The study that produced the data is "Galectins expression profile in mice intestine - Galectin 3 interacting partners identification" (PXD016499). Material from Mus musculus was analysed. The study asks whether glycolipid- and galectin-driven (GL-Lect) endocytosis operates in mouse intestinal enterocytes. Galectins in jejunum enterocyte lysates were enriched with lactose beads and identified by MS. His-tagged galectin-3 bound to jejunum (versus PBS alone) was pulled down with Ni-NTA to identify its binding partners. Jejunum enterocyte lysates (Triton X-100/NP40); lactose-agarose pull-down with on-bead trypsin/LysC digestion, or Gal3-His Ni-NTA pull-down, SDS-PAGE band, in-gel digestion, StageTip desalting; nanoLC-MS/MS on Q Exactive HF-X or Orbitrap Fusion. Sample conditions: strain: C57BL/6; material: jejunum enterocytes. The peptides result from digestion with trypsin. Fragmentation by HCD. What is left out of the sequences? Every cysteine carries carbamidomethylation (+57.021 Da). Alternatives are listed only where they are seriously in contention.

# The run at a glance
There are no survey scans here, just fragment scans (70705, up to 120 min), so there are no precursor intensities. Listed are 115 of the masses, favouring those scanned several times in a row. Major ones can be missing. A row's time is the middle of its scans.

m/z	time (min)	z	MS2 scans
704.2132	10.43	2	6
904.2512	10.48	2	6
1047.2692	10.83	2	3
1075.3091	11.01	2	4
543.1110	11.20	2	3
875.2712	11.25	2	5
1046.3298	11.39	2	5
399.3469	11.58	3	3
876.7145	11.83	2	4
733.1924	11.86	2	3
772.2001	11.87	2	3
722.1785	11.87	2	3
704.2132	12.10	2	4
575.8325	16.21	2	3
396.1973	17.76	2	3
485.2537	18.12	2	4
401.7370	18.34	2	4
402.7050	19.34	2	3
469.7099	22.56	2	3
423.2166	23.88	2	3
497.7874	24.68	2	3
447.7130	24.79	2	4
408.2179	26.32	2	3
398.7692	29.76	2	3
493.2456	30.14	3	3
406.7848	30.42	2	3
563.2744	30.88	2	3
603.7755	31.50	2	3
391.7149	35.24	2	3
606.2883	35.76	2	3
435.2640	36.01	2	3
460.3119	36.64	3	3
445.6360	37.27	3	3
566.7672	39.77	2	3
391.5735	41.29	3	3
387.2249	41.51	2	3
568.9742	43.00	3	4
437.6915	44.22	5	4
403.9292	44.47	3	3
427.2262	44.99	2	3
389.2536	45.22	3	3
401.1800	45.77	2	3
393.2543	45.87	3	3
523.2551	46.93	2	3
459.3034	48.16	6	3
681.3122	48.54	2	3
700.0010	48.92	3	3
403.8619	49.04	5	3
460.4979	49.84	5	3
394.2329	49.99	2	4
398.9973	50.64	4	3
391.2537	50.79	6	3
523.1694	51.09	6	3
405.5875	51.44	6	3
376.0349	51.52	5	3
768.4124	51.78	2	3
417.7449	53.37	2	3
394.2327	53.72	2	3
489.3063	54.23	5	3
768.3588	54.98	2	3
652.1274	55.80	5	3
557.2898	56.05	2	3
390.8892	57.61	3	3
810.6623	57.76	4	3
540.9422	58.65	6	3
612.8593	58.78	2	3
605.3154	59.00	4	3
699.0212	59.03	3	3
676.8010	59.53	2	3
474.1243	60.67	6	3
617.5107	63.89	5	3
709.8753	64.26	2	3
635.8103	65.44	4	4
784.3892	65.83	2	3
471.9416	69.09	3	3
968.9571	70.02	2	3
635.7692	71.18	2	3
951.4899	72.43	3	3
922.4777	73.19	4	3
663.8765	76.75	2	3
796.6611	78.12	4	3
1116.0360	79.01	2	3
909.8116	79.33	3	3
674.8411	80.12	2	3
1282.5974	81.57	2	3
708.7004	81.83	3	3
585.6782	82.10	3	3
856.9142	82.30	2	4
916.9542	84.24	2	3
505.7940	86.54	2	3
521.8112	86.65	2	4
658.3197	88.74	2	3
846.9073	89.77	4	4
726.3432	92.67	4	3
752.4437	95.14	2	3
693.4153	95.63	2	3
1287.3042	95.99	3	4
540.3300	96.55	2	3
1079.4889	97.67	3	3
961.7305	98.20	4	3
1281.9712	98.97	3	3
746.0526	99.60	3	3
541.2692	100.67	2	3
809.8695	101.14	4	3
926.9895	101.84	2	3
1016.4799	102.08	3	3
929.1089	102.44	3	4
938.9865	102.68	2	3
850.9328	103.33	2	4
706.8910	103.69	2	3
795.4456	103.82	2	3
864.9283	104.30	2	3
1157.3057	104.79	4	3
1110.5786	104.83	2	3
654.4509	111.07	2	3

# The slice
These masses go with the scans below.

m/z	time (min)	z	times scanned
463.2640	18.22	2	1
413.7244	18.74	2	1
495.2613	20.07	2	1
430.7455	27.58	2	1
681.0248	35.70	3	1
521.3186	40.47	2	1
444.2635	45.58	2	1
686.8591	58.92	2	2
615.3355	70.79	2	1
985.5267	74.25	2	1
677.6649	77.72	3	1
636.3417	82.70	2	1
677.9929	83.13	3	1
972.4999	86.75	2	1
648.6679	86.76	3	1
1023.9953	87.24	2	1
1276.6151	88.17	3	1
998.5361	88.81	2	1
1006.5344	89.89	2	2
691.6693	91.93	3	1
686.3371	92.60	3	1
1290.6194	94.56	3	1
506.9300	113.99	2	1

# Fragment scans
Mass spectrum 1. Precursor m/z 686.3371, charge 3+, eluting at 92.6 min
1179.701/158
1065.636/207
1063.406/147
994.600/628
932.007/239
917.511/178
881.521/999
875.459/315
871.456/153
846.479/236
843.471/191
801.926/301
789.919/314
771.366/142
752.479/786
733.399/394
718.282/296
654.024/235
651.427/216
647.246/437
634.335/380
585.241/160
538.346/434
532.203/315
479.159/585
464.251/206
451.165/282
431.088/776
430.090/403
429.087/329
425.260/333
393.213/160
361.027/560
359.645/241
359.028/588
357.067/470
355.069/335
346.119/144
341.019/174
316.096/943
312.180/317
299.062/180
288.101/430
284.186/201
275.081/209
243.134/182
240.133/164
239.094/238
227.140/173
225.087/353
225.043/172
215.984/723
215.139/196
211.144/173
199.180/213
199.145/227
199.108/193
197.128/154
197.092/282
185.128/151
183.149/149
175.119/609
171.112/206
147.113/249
Putative peptide: [Delta:H(2)C(2)]-CEYPAACNALETLLIHR
Assignment confidence: 0.90
Ions assigned:
  175.12 y1
  312.18 y2
  425.26 y3
  538.35 y4
  651.43 y5
  752.48 y6
  881.52 y7
  994.60 y8
  1065.64 y9
  1179.70 y10
  789.92 y14++
  871.46 y15++
  316.10 b2
  479.16 b3
  647.25 b5
  718.28 b6
  1063.41 b9
  288.10 a2
  451.17 a3
  185.13 internal AL
  197.13 internal TL-H2O
  215.14 internal TL
  240.13 internal PAA
  243.13 internal LE
  275.08 internal CN
  346.12 internal ACN
  585.24 internal PAACNA

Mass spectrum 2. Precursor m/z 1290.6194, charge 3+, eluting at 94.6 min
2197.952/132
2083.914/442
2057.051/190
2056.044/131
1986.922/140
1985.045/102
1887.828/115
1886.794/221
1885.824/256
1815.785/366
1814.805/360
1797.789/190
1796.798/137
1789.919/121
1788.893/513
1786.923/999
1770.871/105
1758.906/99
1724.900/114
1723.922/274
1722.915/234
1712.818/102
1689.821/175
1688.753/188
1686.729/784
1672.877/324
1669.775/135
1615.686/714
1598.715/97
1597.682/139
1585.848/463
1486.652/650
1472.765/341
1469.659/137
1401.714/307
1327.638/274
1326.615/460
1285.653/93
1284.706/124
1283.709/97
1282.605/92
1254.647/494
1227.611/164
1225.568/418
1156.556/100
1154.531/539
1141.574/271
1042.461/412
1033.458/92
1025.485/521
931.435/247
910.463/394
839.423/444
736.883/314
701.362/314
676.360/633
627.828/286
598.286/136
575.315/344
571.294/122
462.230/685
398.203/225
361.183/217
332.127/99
Putative peptide: no reliable match

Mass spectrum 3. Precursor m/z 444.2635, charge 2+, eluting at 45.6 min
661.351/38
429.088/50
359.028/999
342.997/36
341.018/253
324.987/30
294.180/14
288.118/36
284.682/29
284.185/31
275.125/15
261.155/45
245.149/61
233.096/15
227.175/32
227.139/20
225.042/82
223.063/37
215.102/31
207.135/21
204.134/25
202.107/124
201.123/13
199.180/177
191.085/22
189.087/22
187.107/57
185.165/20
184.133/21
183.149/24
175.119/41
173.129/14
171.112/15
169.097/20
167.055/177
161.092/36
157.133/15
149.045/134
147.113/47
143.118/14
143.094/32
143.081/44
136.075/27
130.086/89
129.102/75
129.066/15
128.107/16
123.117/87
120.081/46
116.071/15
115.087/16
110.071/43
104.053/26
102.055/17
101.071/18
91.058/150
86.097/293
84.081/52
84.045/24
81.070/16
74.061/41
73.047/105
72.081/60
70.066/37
Putative peptide: LITDALNK
Assignment confidence: 0.80
Ions assigned:
  147.11 y1
  261.16 y2
  661.35 y6
  227.18 b2
  129.10 y1-H2O
  130.09 y1-NH3
  199.18 a2
  74.06 imm(T)
  84.08 imm(K-NH3)
  86.10 imm(L/I)

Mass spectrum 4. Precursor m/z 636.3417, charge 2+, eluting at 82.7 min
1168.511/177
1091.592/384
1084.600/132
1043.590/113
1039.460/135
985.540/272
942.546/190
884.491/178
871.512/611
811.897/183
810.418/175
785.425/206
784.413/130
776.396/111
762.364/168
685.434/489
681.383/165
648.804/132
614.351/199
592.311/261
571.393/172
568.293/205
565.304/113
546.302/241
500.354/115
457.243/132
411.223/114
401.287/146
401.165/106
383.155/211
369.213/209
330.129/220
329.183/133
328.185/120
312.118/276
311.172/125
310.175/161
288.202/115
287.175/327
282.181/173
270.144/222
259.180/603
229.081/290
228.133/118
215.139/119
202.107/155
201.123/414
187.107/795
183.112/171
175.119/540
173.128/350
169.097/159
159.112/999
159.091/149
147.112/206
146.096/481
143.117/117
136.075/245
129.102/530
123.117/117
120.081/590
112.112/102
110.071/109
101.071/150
Putative peptide: [Acetyl]-ADTAWNAVLLR
Assignment confidence: 0.85
Ions assigned:
  175.12 y1
  288.20 y2
  401.29 y3
  500.35 y4
  571.39 y5
  685.43 y6
  871.51 y7
  942.55 y8
  1043.59 y9
  229.08 b2
  330.13 b3
  401.17 b4
  312.12 b3-H2O
  383.16 b4-H2O
  159.09 imm(W)

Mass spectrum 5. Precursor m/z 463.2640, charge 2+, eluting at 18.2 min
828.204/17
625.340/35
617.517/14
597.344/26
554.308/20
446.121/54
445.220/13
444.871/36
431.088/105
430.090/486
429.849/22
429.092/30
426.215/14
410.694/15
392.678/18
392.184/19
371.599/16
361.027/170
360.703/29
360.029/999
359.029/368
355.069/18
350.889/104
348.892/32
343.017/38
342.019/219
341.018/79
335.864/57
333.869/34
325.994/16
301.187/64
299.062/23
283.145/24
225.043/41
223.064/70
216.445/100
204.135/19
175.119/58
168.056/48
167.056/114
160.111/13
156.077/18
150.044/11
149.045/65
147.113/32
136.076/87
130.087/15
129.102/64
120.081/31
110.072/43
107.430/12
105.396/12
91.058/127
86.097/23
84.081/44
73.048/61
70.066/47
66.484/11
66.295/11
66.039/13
Putative peptide: RSPVNAPGK
Assignment confidence: 0.90
Ions assigned:
  147.11 y1
  204.14 y2
  301.19 y3
  554.31 b5
  625.34 b6
  129.10 y1-H2O
  130.09 y1-NH3
  597.34 a6
  70.07 imm(P)
  84.08 imm(K-NH3)

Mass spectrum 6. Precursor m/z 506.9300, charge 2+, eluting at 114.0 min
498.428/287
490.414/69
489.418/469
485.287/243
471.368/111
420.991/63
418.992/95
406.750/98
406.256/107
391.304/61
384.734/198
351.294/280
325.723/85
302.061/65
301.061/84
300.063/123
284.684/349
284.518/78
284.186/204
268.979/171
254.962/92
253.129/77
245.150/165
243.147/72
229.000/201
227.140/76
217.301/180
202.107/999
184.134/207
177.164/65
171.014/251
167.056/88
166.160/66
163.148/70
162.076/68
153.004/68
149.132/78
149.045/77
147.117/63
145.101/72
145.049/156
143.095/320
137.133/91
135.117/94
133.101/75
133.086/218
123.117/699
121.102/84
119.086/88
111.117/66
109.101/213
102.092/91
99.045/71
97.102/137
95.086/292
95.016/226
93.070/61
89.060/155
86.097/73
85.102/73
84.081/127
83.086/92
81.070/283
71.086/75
Putative peptide: not identified

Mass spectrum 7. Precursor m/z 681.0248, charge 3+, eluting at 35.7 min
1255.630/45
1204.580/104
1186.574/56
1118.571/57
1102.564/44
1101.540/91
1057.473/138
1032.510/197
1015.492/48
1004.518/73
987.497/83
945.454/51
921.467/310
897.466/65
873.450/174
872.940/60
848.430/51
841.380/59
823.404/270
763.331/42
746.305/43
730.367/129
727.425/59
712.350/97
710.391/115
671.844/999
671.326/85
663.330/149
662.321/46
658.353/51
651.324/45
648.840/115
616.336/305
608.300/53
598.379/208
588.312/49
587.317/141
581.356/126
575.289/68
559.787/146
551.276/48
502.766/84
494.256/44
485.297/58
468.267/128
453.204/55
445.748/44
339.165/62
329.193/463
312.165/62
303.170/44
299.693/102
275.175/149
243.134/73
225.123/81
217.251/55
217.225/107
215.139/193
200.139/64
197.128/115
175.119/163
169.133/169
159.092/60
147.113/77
Putative peptide: AKPVWYAGRDPAAAPATGNK
Assignment confidence: 0.99
Ions assigned:
  147.11 y1
  587.32 y6
  658.35 y7
  897.47 y10
  648.84 y14++
  730.37 y15++
  823.40 y16++
  872.94 y17++
  921.47 y18++
  200.14 b2
  873.45 b8
  159.09 imm(W)

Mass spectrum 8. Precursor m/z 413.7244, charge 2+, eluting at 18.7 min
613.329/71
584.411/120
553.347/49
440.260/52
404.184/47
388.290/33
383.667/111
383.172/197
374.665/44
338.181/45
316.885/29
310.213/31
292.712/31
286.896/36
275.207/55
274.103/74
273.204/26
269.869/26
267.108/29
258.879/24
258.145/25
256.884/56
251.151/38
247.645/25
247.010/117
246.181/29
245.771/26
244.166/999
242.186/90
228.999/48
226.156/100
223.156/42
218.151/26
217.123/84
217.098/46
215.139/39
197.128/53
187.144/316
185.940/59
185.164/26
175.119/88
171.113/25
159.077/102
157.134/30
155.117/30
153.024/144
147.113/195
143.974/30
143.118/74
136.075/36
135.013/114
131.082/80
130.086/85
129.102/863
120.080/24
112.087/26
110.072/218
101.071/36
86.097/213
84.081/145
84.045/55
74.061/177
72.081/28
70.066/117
Putative peptide: TGDLGHVK
Assignment confidence: 0.98
Ions assigned:
  147.11 y1
  246.18 y2
  440.26 y4
  553.35 y5
  159.08 b2
  274.10 b3
  129.10 y1-H2O
  130.09 y1-NH3
  74.06 a1
  131.08 a2
  72.08 imm(V)
  84.08 imm(K-NH3)
  86.10 imm(L/I)
  110.07 imm(H)

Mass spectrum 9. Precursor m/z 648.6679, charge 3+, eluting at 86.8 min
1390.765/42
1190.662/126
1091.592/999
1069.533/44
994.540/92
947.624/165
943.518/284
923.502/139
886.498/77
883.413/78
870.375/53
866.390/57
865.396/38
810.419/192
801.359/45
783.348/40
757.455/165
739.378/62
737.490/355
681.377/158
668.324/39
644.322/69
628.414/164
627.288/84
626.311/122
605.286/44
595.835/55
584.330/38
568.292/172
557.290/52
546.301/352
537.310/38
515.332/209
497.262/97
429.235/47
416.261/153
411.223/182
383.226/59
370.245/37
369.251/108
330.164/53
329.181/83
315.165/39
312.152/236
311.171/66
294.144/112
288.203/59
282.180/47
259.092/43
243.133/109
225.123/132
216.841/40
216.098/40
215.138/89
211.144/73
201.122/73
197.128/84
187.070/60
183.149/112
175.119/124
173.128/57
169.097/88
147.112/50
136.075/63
Putative peptide: QLEESVDSLGEELVQLR
Assignment confidence: 0.99
Ions assigned:
  175.12 y1
  288.20 y2
  416.26 y3
  515.33 y4
  628.41 y5
  757.46 y6
  886.50 y7
  943.52 y8
  801.36 b7
  225.12 b2-NH3
  668.32 b6-H2O
  783.35 b7-H2O
  870.38 b8-H2O

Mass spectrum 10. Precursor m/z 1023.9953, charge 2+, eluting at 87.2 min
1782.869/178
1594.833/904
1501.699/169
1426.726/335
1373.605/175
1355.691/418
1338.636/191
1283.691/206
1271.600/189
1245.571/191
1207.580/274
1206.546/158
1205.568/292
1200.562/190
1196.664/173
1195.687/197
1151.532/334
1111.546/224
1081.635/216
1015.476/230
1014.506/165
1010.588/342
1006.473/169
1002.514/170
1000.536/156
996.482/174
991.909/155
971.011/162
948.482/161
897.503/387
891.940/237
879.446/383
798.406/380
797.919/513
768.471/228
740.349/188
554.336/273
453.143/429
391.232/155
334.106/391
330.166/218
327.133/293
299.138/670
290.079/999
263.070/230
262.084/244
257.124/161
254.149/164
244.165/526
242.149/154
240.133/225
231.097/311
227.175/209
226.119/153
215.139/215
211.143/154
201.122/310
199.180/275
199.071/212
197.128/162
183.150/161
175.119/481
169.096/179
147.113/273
Putative peptide: CEYPAACNALETLLIH[Oxidation]R
Assignment confidence: 0.70
Ions assigned:
  175.12 y1
  554.34 y4
  768.47 y6
  897.50 y7
  1010.59 y8
  1081.64 y9
  1195.69 y10
  1355.69 y11
  1426.73 y12
  1594.83 y14
  797.92 y14++
  879.45 y15++
  290.08 b2
  453.14 b3
  262.08 a2
  1015.48 parent-NH3++
  240.13 internal PAA

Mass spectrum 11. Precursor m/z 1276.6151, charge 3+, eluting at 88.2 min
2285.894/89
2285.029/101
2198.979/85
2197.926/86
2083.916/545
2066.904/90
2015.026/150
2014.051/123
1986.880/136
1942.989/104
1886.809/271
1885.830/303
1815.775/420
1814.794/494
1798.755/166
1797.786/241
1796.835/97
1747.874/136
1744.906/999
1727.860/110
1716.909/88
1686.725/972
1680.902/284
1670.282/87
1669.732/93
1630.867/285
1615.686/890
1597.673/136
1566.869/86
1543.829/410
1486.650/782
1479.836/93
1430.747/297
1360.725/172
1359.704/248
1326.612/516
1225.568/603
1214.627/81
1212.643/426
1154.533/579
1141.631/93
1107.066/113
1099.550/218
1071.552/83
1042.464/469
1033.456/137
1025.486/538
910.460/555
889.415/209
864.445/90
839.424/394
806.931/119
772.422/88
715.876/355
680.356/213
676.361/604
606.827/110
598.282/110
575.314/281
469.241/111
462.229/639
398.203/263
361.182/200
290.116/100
Putative peptide: AM[Oxidation]ASINERPIIFALSNPTAQAECTAEDAYTLTEGR
Assignment confidence: 0.99
Ions assigned:
  361.18 y3
  462.23 y4
  575.31 y5
  676.36 y6
  839.42 y7
  910.46 y8
  1025.49 y9
  1154.53 y10
  1225.57 y11
  1326.61 y12
  1486.65 y13
  1615.69 y14
  1686.73 y15
  1814.79 y16
  1885.83 y17
  1986.88 y18
  2083.92 y19
  1042.46 y19++
  290.12 b3
  889.42 b8
  1099.55 b10
  1212.64 b11
  606.83 b11++
  1359.70 b12
  680.36 b12++
  1430.75 b13
  715.88 b13++
  1543.83 b14
  772.42 b14++
  1630.87 b15
  1744.91 b16
  1942.99 b18
  2014.05 b19
  1071.55 b20++
  1107.07 b21++
  1597.67 y14-H2O
  2066.90 y19-NH3
  1033.46 y19-H2O++
  1479.84 b14-CH4SO
  1566.87 b15-CH4SO
  806.93 b15-H2O++
  1680.90 b16-CH4SO
  1727.86 b16-NH3
  864.45 b16-NH3++
  1716.91 a16
  398.20 internal PTAQ
  469.24 internal PTAQA
  598.28 internal PTAQAE

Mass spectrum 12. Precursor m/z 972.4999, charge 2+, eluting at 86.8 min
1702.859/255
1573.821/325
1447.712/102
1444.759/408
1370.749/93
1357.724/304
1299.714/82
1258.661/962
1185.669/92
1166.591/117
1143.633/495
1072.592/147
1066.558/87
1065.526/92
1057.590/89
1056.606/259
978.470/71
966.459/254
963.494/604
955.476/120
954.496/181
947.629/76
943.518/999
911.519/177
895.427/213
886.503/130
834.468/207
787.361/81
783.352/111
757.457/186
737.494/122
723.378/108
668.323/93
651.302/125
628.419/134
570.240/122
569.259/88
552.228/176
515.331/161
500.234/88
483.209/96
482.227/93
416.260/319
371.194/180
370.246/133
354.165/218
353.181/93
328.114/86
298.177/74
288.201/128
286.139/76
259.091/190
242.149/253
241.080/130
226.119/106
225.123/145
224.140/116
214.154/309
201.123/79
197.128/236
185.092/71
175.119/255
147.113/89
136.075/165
The same neutral mass as scan 9, at another charge and at about the same time. Recurring here: that scan's y1, y2, y3, y4, y5, y6, y7 and y8.
Putative peptide: QLEESVDSLGEELVQLR
Assignment confidence: 0.99
Ions assigned:
  175.12 y1
  288.20 y2
  416.26 y3
  515.33 y4
  628.42 y5
  757.46 y6
  886.50 y7
  943.52 y8
  1056.61 y9
  1143.63 y10
  1258.66 y11
  1357.72 y12
  1444.76 y13
  1573.82 y14
  1702.86 y15
  242.15 b2
  371.19 b3
  500.23 b4
  224.14 b2-H2O
  225.12 b2-NH3
  353.18 b3-H2O
  354.17 b3-NH3
  482.23 b4-H2O
  483.21 b4-NH3
  569.26 b5-H2O
  570.24 b5-NH3
  668.32 b6-H2O
  783.35 b7-H2O
  214.15 a2
  963.49 parent-H2O++
  201.12 internal SL
  241.08 internal EE-H2O
  259.09 internal EE

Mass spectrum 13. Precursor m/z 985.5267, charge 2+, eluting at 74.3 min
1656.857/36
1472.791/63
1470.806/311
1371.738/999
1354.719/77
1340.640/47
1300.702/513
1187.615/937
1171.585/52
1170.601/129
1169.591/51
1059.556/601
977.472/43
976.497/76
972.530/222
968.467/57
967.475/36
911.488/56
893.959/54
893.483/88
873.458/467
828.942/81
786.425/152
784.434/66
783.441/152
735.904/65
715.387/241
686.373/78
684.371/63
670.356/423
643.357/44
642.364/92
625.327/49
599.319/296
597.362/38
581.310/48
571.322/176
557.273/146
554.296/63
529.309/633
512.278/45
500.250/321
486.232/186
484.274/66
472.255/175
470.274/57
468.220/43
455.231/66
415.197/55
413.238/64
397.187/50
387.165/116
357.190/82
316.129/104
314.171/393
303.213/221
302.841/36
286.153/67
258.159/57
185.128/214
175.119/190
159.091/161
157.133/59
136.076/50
Putative peptide: LAEWVAIQSVSAWPEKR
Assignment confidence: 0.99
Ions assigned:
  175.12 y1
  303.21 y2
  529.31 y4
  715.39 y5
  786.43 y6
  873.46 y7
  972.53 y8
  1059.56 y9
  1187.62 y10
  1300.70 y11
  1371.74 y12
  686.37 y12++
  1470.81 y13
  735.90 y13++
  828.94 y14++
  185.13 b2
  314.17 b3
  500.25 b4
  599.32 b5
  670.36 b6
  783.44 b7
  512.28 y4-NH3
  1354.72 y12-NH3
  581.31 b5-H2O
  157.13 a2
  472.26 a4
  571.32 a5
  642.36 a6
  258.16 internal WV-CO
  286.15 internal WV
  316.13 internal EW
  357.19 internal WVA
  387.17 internal AEW
  397.19 internal EWV-H2O
  415.20 internal EWV
  470.27 internal WVAI
  486.23 internal AEWV
  159.09 imm(W)

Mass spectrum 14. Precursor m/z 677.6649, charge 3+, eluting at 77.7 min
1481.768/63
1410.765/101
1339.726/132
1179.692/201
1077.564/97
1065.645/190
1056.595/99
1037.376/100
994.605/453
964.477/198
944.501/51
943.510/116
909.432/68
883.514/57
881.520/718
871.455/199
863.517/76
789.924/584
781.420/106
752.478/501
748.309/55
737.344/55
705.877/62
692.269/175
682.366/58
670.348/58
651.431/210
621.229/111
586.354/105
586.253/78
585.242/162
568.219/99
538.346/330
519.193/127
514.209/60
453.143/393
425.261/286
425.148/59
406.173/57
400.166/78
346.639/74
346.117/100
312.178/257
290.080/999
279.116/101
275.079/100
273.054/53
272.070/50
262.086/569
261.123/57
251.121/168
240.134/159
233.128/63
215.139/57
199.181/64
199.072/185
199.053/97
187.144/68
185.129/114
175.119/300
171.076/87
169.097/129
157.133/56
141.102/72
Against scan 1, the neutral mass is about 26.02 Da lighter. Shared peaks include that scan's y5, y6, y7, y8, y9, y10, y14++ and y15++. Moved by the same mass: that scan's b2 to 290.08, b3 to 453.14, b5 to 621.23, b6 to 692.27, b9 to 1037.38.
Putative peptide: CEYPAACNALETLLIHR
Assignment confidence: 0.99
Ions assigned:
  175.12 y1
  312.18 y2
  425.26 y3
  538.35 y4
  651.43 y5
  752.48 y6
  881.52 y7
  994.61 y8
  1065.65 y9
  1179.69 y10
  1339.73 y11
  1410.77 y12
  705.88 y12++
  789.92 y14++
  871.46 y15++
  290.08 b2
  453.14 b3
  621.23 b5
  692.27 b6
  1037.38 b9
  863.52 y7-H2O
  781.42 y14-NH3++
  272.07 b2-H2O
  262.09 a2
  425.15 a3
  141.10 internal PA-CO
  157.13 internal AL-CO
  169.10 internal PA
  185.13 internal AL
  187.14 internal TL-CO
  215.14 internal TL
  233.13 internal YP-CO
  240.13 internal PAA
  261.12 internal YP
  275.08 internal CN
  346.12 internal ACN
  400.17 internal PAAC
  514.21 internal PAACN
  585.24 internal PAACNA

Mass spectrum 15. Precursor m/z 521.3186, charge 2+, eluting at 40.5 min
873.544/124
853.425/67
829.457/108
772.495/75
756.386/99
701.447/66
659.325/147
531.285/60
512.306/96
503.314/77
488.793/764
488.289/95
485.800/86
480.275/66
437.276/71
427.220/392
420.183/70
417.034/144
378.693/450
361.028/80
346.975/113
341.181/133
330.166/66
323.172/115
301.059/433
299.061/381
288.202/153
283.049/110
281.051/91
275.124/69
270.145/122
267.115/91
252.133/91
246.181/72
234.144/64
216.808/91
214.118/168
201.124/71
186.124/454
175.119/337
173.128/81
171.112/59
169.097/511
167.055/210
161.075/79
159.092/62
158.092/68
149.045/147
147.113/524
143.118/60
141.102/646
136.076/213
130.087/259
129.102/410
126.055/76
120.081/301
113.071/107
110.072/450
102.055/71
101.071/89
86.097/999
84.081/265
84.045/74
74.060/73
Putative peptide: none found

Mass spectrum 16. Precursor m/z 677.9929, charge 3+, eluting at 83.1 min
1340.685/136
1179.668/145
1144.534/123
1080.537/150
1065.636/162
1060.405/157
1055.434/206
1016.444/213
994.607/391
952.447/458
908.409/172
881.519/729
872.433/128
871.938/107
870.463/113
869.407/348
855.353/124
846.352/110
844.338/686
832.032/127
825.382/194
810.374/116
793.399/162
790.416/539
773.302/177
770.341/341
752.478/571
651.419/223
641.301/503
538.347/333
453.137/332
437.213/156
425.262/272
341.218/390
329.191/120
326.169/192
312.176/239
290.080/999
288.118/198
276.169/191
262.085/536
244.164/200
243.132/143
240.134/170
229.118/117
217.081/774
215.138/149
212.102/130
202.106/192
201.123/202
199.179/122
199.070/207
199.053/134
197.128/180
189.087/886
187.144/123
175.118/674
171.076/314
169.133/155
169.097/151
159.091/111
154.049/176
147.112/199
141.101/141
Relative to scan 14, the neutral mass is about 0.98 Da heavier. Shared peaks include that scan's y2, y3, y4, y5, y6, y7, y8 and y9. Shifted by that mass, divided by the ion's charge: that scan's y11 to 1340.69, y14++ to 790.42, y15++ to 871.94.
Putative peptide: CEYPAACN[Deamidated]ALETLLIHR
Assignment confidence: 0.90
Ions assigned:
  175.12 y1
  312.18 y2
  425.26 y3
  538.35 y4
  651.42 y5
  752.48 y6
  881.52 y7
  994.61 y8
  1065.64 y9
  1340.69 y11
  790.42 y14++
  871.94 y15++
  290.08 b2
  453.14 b3
  262.09 a2
  240.13 internal PAA
  872.43 y15++ isotope

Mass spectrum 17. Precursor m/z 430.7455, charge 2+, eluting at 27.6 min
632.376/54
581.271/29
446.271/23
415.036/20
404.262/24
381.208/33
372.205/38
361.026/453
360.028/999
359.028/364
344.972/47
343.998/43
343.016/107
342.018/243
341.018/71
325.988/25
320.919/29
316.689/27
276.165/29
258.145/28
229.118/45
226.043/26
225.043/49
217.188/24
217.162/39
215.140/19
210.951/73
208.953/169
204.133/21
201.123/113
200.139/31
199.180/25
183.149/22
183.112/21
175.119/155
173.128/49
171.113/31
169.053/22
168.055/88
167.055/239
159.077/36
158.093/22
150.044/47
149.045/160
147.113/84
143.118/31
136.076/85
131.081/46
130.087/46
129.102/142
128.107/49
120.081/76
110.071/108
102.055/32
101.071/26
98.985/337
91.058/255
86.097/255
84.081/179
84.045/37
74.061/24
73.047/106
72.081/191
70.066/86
Putative peptide: VEDLKTR
Assignment confidence: 0.50
Ions assigned:
  175.12 y1
  276.17 y2
  404.26 y3
  632.38 y5
  316.69 y5++
  381.21 y6++
  229.12 b2
  158.09 y1-NH3
  372.21 y6-H2O++
  201.12 a2
  72.08 imm(V)
  74.06 imm(T)
  84.05 imm(E-H2O)
  84.08 imm(K-NH3)
  86.10 imm(L/I)
  102.06 imm(E)

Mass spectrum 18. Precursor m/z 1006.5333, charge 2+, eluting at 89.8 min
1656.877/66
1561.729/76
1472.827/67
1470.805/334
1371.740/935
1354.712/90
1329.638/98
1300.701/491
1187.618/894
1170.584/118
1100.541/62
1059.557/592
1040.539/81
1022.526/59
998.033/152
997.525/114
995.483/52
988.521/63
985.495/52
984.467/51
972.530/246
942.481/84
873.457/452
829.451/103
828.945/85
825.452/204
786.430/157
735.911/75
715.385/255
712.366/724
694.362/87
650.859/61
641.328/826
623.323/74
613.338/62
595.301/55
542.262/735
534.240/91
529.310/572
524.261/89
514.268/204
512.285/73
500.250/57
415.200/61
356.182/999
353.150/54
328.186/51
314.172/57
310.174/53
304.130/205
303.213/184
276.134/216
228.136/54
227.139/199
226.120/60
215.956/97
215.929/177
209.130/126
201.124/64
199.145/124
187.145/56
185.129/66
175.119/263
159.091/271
Compared with scan 13, this peptide measures about 42.01 Da heavier. Shared peaks include scan 13's y8, y9, y10, y11, y12, y13, y13++ and y14++. Moved by the same mass: scan 13's b2 to 227.14, b3 to 356.18, b4 to 542.26, b5 to 641.33, b6 to 712.37.
Putative peptide: [Acetyl]-LAEWVAIQSVSAWPEKR
Assignment confidence: 0.85
Ions assigned:
  175.12 y1
  303.21 y2
  529.31 y4
  715.39 y5
  786.43 y6
  873.46 y7
  972.53 y8
  1059.56 y9
  1187.62 y10
  1300.70 y11
  650.86 y11++
  1371.74 y12
  1470.81 y13
  735.91 y13++
  1656.88 y14
  828.95 y14++
  227.14 b2
  356.18 b3
  542.26 b4
  641.33 b5
  712.37 b6
  825.45 b7
  1040.54 b9
  512.29 y4-NH3
  1170.58 y10-NH3
  1354.71 y12-NH3
  209.13 b2-H2O
  623.32 b5-H2O
  694.36 b6-H2O
  1022.53 b9-H2O
  199.15 a2
  328.19 a3
  514.27 a4
  613.34 a5
  997.53 parent-H2O++
  185.13 internal AI
  415.20 internal EWV
  159.09 imm(W)
  829.45 y14++ isotope
  998.03 parent-H2O++ isotope

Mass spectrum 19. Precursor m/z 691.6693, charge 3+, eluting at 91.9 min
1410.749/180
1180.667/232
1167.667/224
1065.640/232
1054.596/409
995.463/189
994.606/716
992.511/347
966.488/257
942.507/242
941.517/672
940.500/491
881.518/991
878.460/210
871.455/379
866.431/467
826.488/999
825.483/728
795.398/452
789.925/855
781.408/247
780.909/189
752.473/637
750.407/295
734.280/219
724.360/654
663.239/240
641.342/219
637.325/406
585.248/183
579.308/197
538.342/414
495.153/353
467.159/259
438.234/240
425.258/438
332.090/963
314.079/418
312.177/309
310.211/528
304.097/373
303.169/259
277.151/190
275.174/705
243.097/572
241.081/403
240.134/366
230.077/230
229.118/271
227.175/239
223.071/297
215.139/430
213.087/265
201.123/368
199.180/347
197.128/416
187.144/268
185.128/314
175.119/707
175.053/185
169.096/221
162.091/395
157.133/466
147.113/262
Relative to scan 14, this peptide measures about 42.01 Da heavier. The peaks in common include scan 14's y4, y6, y7, y8, y9, y12, y14++ and y15++. Shifted by that mass: that scan's b2 to 332.09, b3 to 495.15, b5 to 663.24, b6 to 734.28.
Putative peptide: [Acetyl]-CEYPAACNALETLLIHR
Assignment confidence: 0.85
Ions assigned:
  175.12 y1
  312.18 y2
  425.26 y3
  538.34 y4
  752.47 y6
  881.52 y7
  994.61 y8
  1065.64 y9
  1410.75 y12
  789.93 y14++
  871.46 y15++
  332.09 b2
  495.15 b3
  663.24 b5
  734.28 b6
  781.41 y14-NH3++
  314.08 b2-H2O
  175.05 a1
  304.10 a2
  467.16 a3
  240.13 internal PAA
  585.25 internal PAACNA

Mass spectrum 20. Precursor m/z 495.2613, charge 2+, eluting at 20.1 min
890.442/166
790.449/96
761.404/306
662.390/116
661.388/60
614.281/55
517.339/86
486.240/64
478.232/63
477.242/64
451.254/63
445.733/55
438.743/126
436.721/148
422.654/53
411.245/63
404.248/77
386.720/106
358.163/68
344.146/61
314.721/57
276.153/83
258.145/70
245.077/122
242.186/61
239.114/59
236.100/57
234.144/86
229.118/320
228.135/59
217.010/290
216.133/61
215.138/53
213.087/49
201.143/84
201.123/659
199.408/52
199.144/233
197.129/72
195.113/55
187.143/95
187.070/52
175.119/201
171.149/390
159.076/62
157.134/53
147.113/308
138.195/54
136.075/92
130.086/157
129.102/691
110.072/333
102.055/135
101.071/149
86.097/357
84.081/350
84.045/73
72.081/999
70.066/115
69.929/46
Putative peptide: VEDELKEK
Assignment confidence: 0.99
Ions assigned:
  147.11 y1
  276.15 y2
  404.25 y3
  517.34 y4
  761.40 y6
  890.44 y7
  445.73 y7++
  229.12 b2
  344.15 b3
  129.10 y1-H2O
  130.09 y1-NH3
  258.15 y2-H2O
  436.72 y7-H2O++
  201.12 a2
  242.19 internal LK
  245.08 internal ED
  358.16 internal DEL
  72.08 imm(V)
  84.05 imm(E-H2O)
  84.08 imm(K-NH3)
  86.10 imm(L/I)
  102.06 imm(E)

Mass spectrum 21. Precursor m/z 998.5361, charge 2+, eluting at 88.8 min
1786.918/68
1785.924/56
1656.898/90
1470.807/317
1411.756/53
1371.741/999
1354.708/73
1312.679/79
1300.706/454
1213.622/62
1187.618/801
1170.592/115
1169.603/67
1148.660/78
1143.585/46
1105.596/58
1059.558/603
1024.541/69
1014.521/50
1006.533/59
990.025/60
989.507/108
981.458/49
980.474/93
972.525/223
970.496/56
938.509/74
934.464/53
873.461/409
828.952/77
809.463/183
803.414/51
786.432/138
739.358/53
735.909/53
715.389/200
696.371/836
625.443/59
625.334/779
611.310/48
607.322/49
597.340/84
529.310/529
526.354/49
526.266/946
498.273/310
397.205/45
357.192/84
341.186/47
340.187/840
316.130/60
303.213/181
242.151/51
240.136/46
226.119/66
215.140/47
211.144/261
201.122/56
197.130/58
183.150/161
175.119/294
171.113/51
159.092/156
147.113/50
Relative to scan 13, this peptide measures about 26.02 Da heavier. The peaks in common include scan 13's y8, y9, y10, y11, y12, y13, y13++ and y14++. Moved by the same mass: scan 13's b2 to 211.14, b3 to 340.19, b4 to 526.27, b5 to 625.33, b6 to 696.37.
Putative peptide: [Delta:H(2)C(2)]-LAEWVAIQSVSAWPEKR
Assignment confidence: 0.90
Ions assigned:
  175.12 y1
  303.21 y2
  529.31 y4
  715.39 y5
  786.43 y6
  873.46 y7
  972.53 y8
  1059.56 y9
  1187.62 y10
  1300.71 y11
  1371.74 y12
  1470.81 y13
  735.91 y13++
  1656.90 y14
  828.95 y14++
  1785.92 y15
  211.14 b2
  340.19 b3
  526.27 b4
  625.33 b5
  696.37 b6
  809.46 b7
  1024.54 b9
  1169.60 y10-H2O
  1170.59 y10-NH3
  1354.71 y12-NH3
  607.32 b5-H2O
  1006.53 b9-H2O
  1105.60 b10-H2O
  183.15 a2
  498.27 a4
  597.34 a5
  990.03 parent-NH3++
  171.11 internal VA
  242.15 internal IQ
  316.13 internal EW
  357.19 internal WVA
  159.09 imm(W)
  1786.92 y15 isotope

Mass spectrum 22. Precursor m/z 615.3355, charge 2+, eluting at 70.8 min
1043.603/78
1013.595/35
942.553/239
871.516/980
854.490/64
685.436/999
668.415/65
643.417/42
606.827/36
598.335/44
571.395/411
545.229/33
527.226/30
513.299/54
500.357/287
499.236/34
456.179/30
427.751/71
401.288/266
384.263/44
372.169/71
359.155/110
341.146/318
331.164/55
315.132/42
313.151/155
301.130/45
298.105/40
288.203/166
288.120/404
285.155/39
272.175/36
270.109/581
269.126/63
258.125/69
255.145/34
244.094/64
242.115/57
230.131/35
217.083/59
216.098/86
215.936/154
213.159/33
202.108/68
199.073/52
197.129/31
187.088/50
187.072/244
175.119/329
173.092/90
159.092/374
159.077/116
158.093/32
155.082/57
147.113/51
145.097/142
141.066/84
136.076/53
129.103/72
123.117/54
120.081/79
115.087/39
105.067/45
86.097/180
Against scan 4, this peptide measures about 42.01 Da lighter. Shared peaks include scan 4's y2, y3, y4, y5, y6, y7, y8 and y9. Moved by the same mass: that scan's b2 to 187.07, b3 to 288.12, b4 to 359.16.
Putative peptide: ADTAWNAVLLR
Assignment confidence: 0.99
Ions assigned:
  175.12 y1
  288.20 y2
  401.29 y3
  500.36 y4
  571.40 y5
  685.44 y6
  871.52 y7
  942.55 y8
  1043.60 y9
  187.07 b2
  288.12 b3
  359.16 b4
  158.09 y1-NH3
  384.26 y3-NH3
  668.42 y6-NH3
  854.49 y7-NH3
  427.75 y7-NH3++
  513.30 y9-H2O++
  270.11 b3-H2O
  341.15 b4-H2O
  527.23 b5-H2O
  159.08 a2
  331.16 a4
  606.83 parent-NH3++
  145.10 internal TA-CO
  155.08 internal TA-H2O
  173.09 internal TA
  199.07 internal DT-H2O
  213.16 internal VL
  217.08 internal DT
  230.13 internal AW-CO
  258.13 internal AW
  285.16 internal NAV
  301.13 internal WN
  372.17 internal AWN
  86.10 imm(L/I)
  159.09 imm(W)

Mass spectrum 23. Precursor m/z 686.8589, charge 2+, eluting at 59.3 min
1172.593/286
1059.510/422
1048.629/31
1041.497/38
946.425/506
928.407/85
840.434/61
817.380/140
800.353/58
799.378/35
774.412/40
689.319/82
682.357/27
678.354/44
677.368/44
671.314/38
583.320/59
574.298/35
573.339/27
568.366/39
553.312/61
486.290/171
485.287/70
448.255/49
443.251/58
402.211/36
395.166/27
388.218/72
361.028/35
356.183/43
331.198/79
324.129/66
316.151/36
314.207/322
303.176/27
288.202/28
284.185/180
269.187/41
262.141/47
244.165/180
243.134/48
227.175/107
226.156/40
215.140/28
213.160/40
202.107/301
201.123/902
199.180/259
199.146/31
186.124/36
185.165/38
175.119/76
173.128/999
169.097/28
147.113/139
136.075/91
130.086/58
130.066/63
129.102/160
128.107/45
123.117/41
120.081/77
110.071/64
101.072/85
Putative peptide: TVIIEQS[Formyl]WGSPK
Assignment confidence: 0.90
Ions assigned:
  147.11 y1
  244.17 y2
  331.20 y3
  388.22 y4
  574.30 y5
  689.32 y6
  817.38 y7
  946.43 y8
  1059.51 y9
  1172.59 y10
  201.12 b2
  314.21 b3
  129.10 y1-H2O
  130.09 y1-NH3
  226.16 y2-H2O
  671.31 y6-H2O
  799.38 y7-H2O
  800.35 y7-NH3
  928.41 y8-H2O
  1041.50 y9-H2O
  173.13 a2
  185.17 internal VI-CO
  199.18 internal II-CO
  213.16 internal VI
  215.14 internal IE-CO
  227.18 internal II
  243.13 internal IE
  101.07 imm(Q)

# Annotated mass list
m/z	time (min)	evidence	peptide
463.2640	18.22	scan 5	RSPVNAPGK
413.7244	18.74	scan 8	TGDLGHVK
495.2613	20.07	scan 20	VEDELKEK
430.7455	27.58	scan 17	VEDLKTR (only a guess)
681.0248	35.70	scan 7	AKPVWYAGRDPAAAPATGNK
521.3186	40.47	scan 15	unknown
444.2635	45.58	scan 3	LITDALNK (uncertain)
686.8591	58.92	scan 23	TVIIEQS[Formyl]WGSPK
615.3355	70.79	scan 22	ADTAWNAVLLR
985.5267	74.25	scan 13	LAEWVAIQSVSAWPEKR
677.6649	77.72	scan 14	CEYPAACNALETLLIHR
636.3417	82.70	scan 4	[Acetyl]-ADTAWNAVLLR
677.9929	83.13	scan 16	CEYPAACN[Deamidated]ALETLLIHR
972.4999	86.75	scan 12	QLEESVDSLGEELVQLR
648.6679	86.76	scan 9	QLEESVDSLGEELVQLR
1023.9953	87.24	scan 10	CEYPAACNALETLLIH[Oxidation]R (uncertain)
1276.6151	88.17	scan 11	AM[Oxidation]ASINERPIIFALSNPTAQAECTAEDAYTLTEGR
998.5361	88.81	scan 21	[Delta:H(2)C(2)]-LAEWVAIQSVSAWPEKR
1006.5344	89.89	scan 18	[Acetyl]-LAEWVAIQSVSAWPEKR
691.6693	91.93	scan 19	[Acetyl]-CEYPAACNALETLLIHR
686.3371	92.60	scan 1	[Delta:H(2)C(2)]-CEYPAACNALETLLIHR
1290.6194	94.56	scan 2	unknown
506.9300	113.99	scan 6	unknown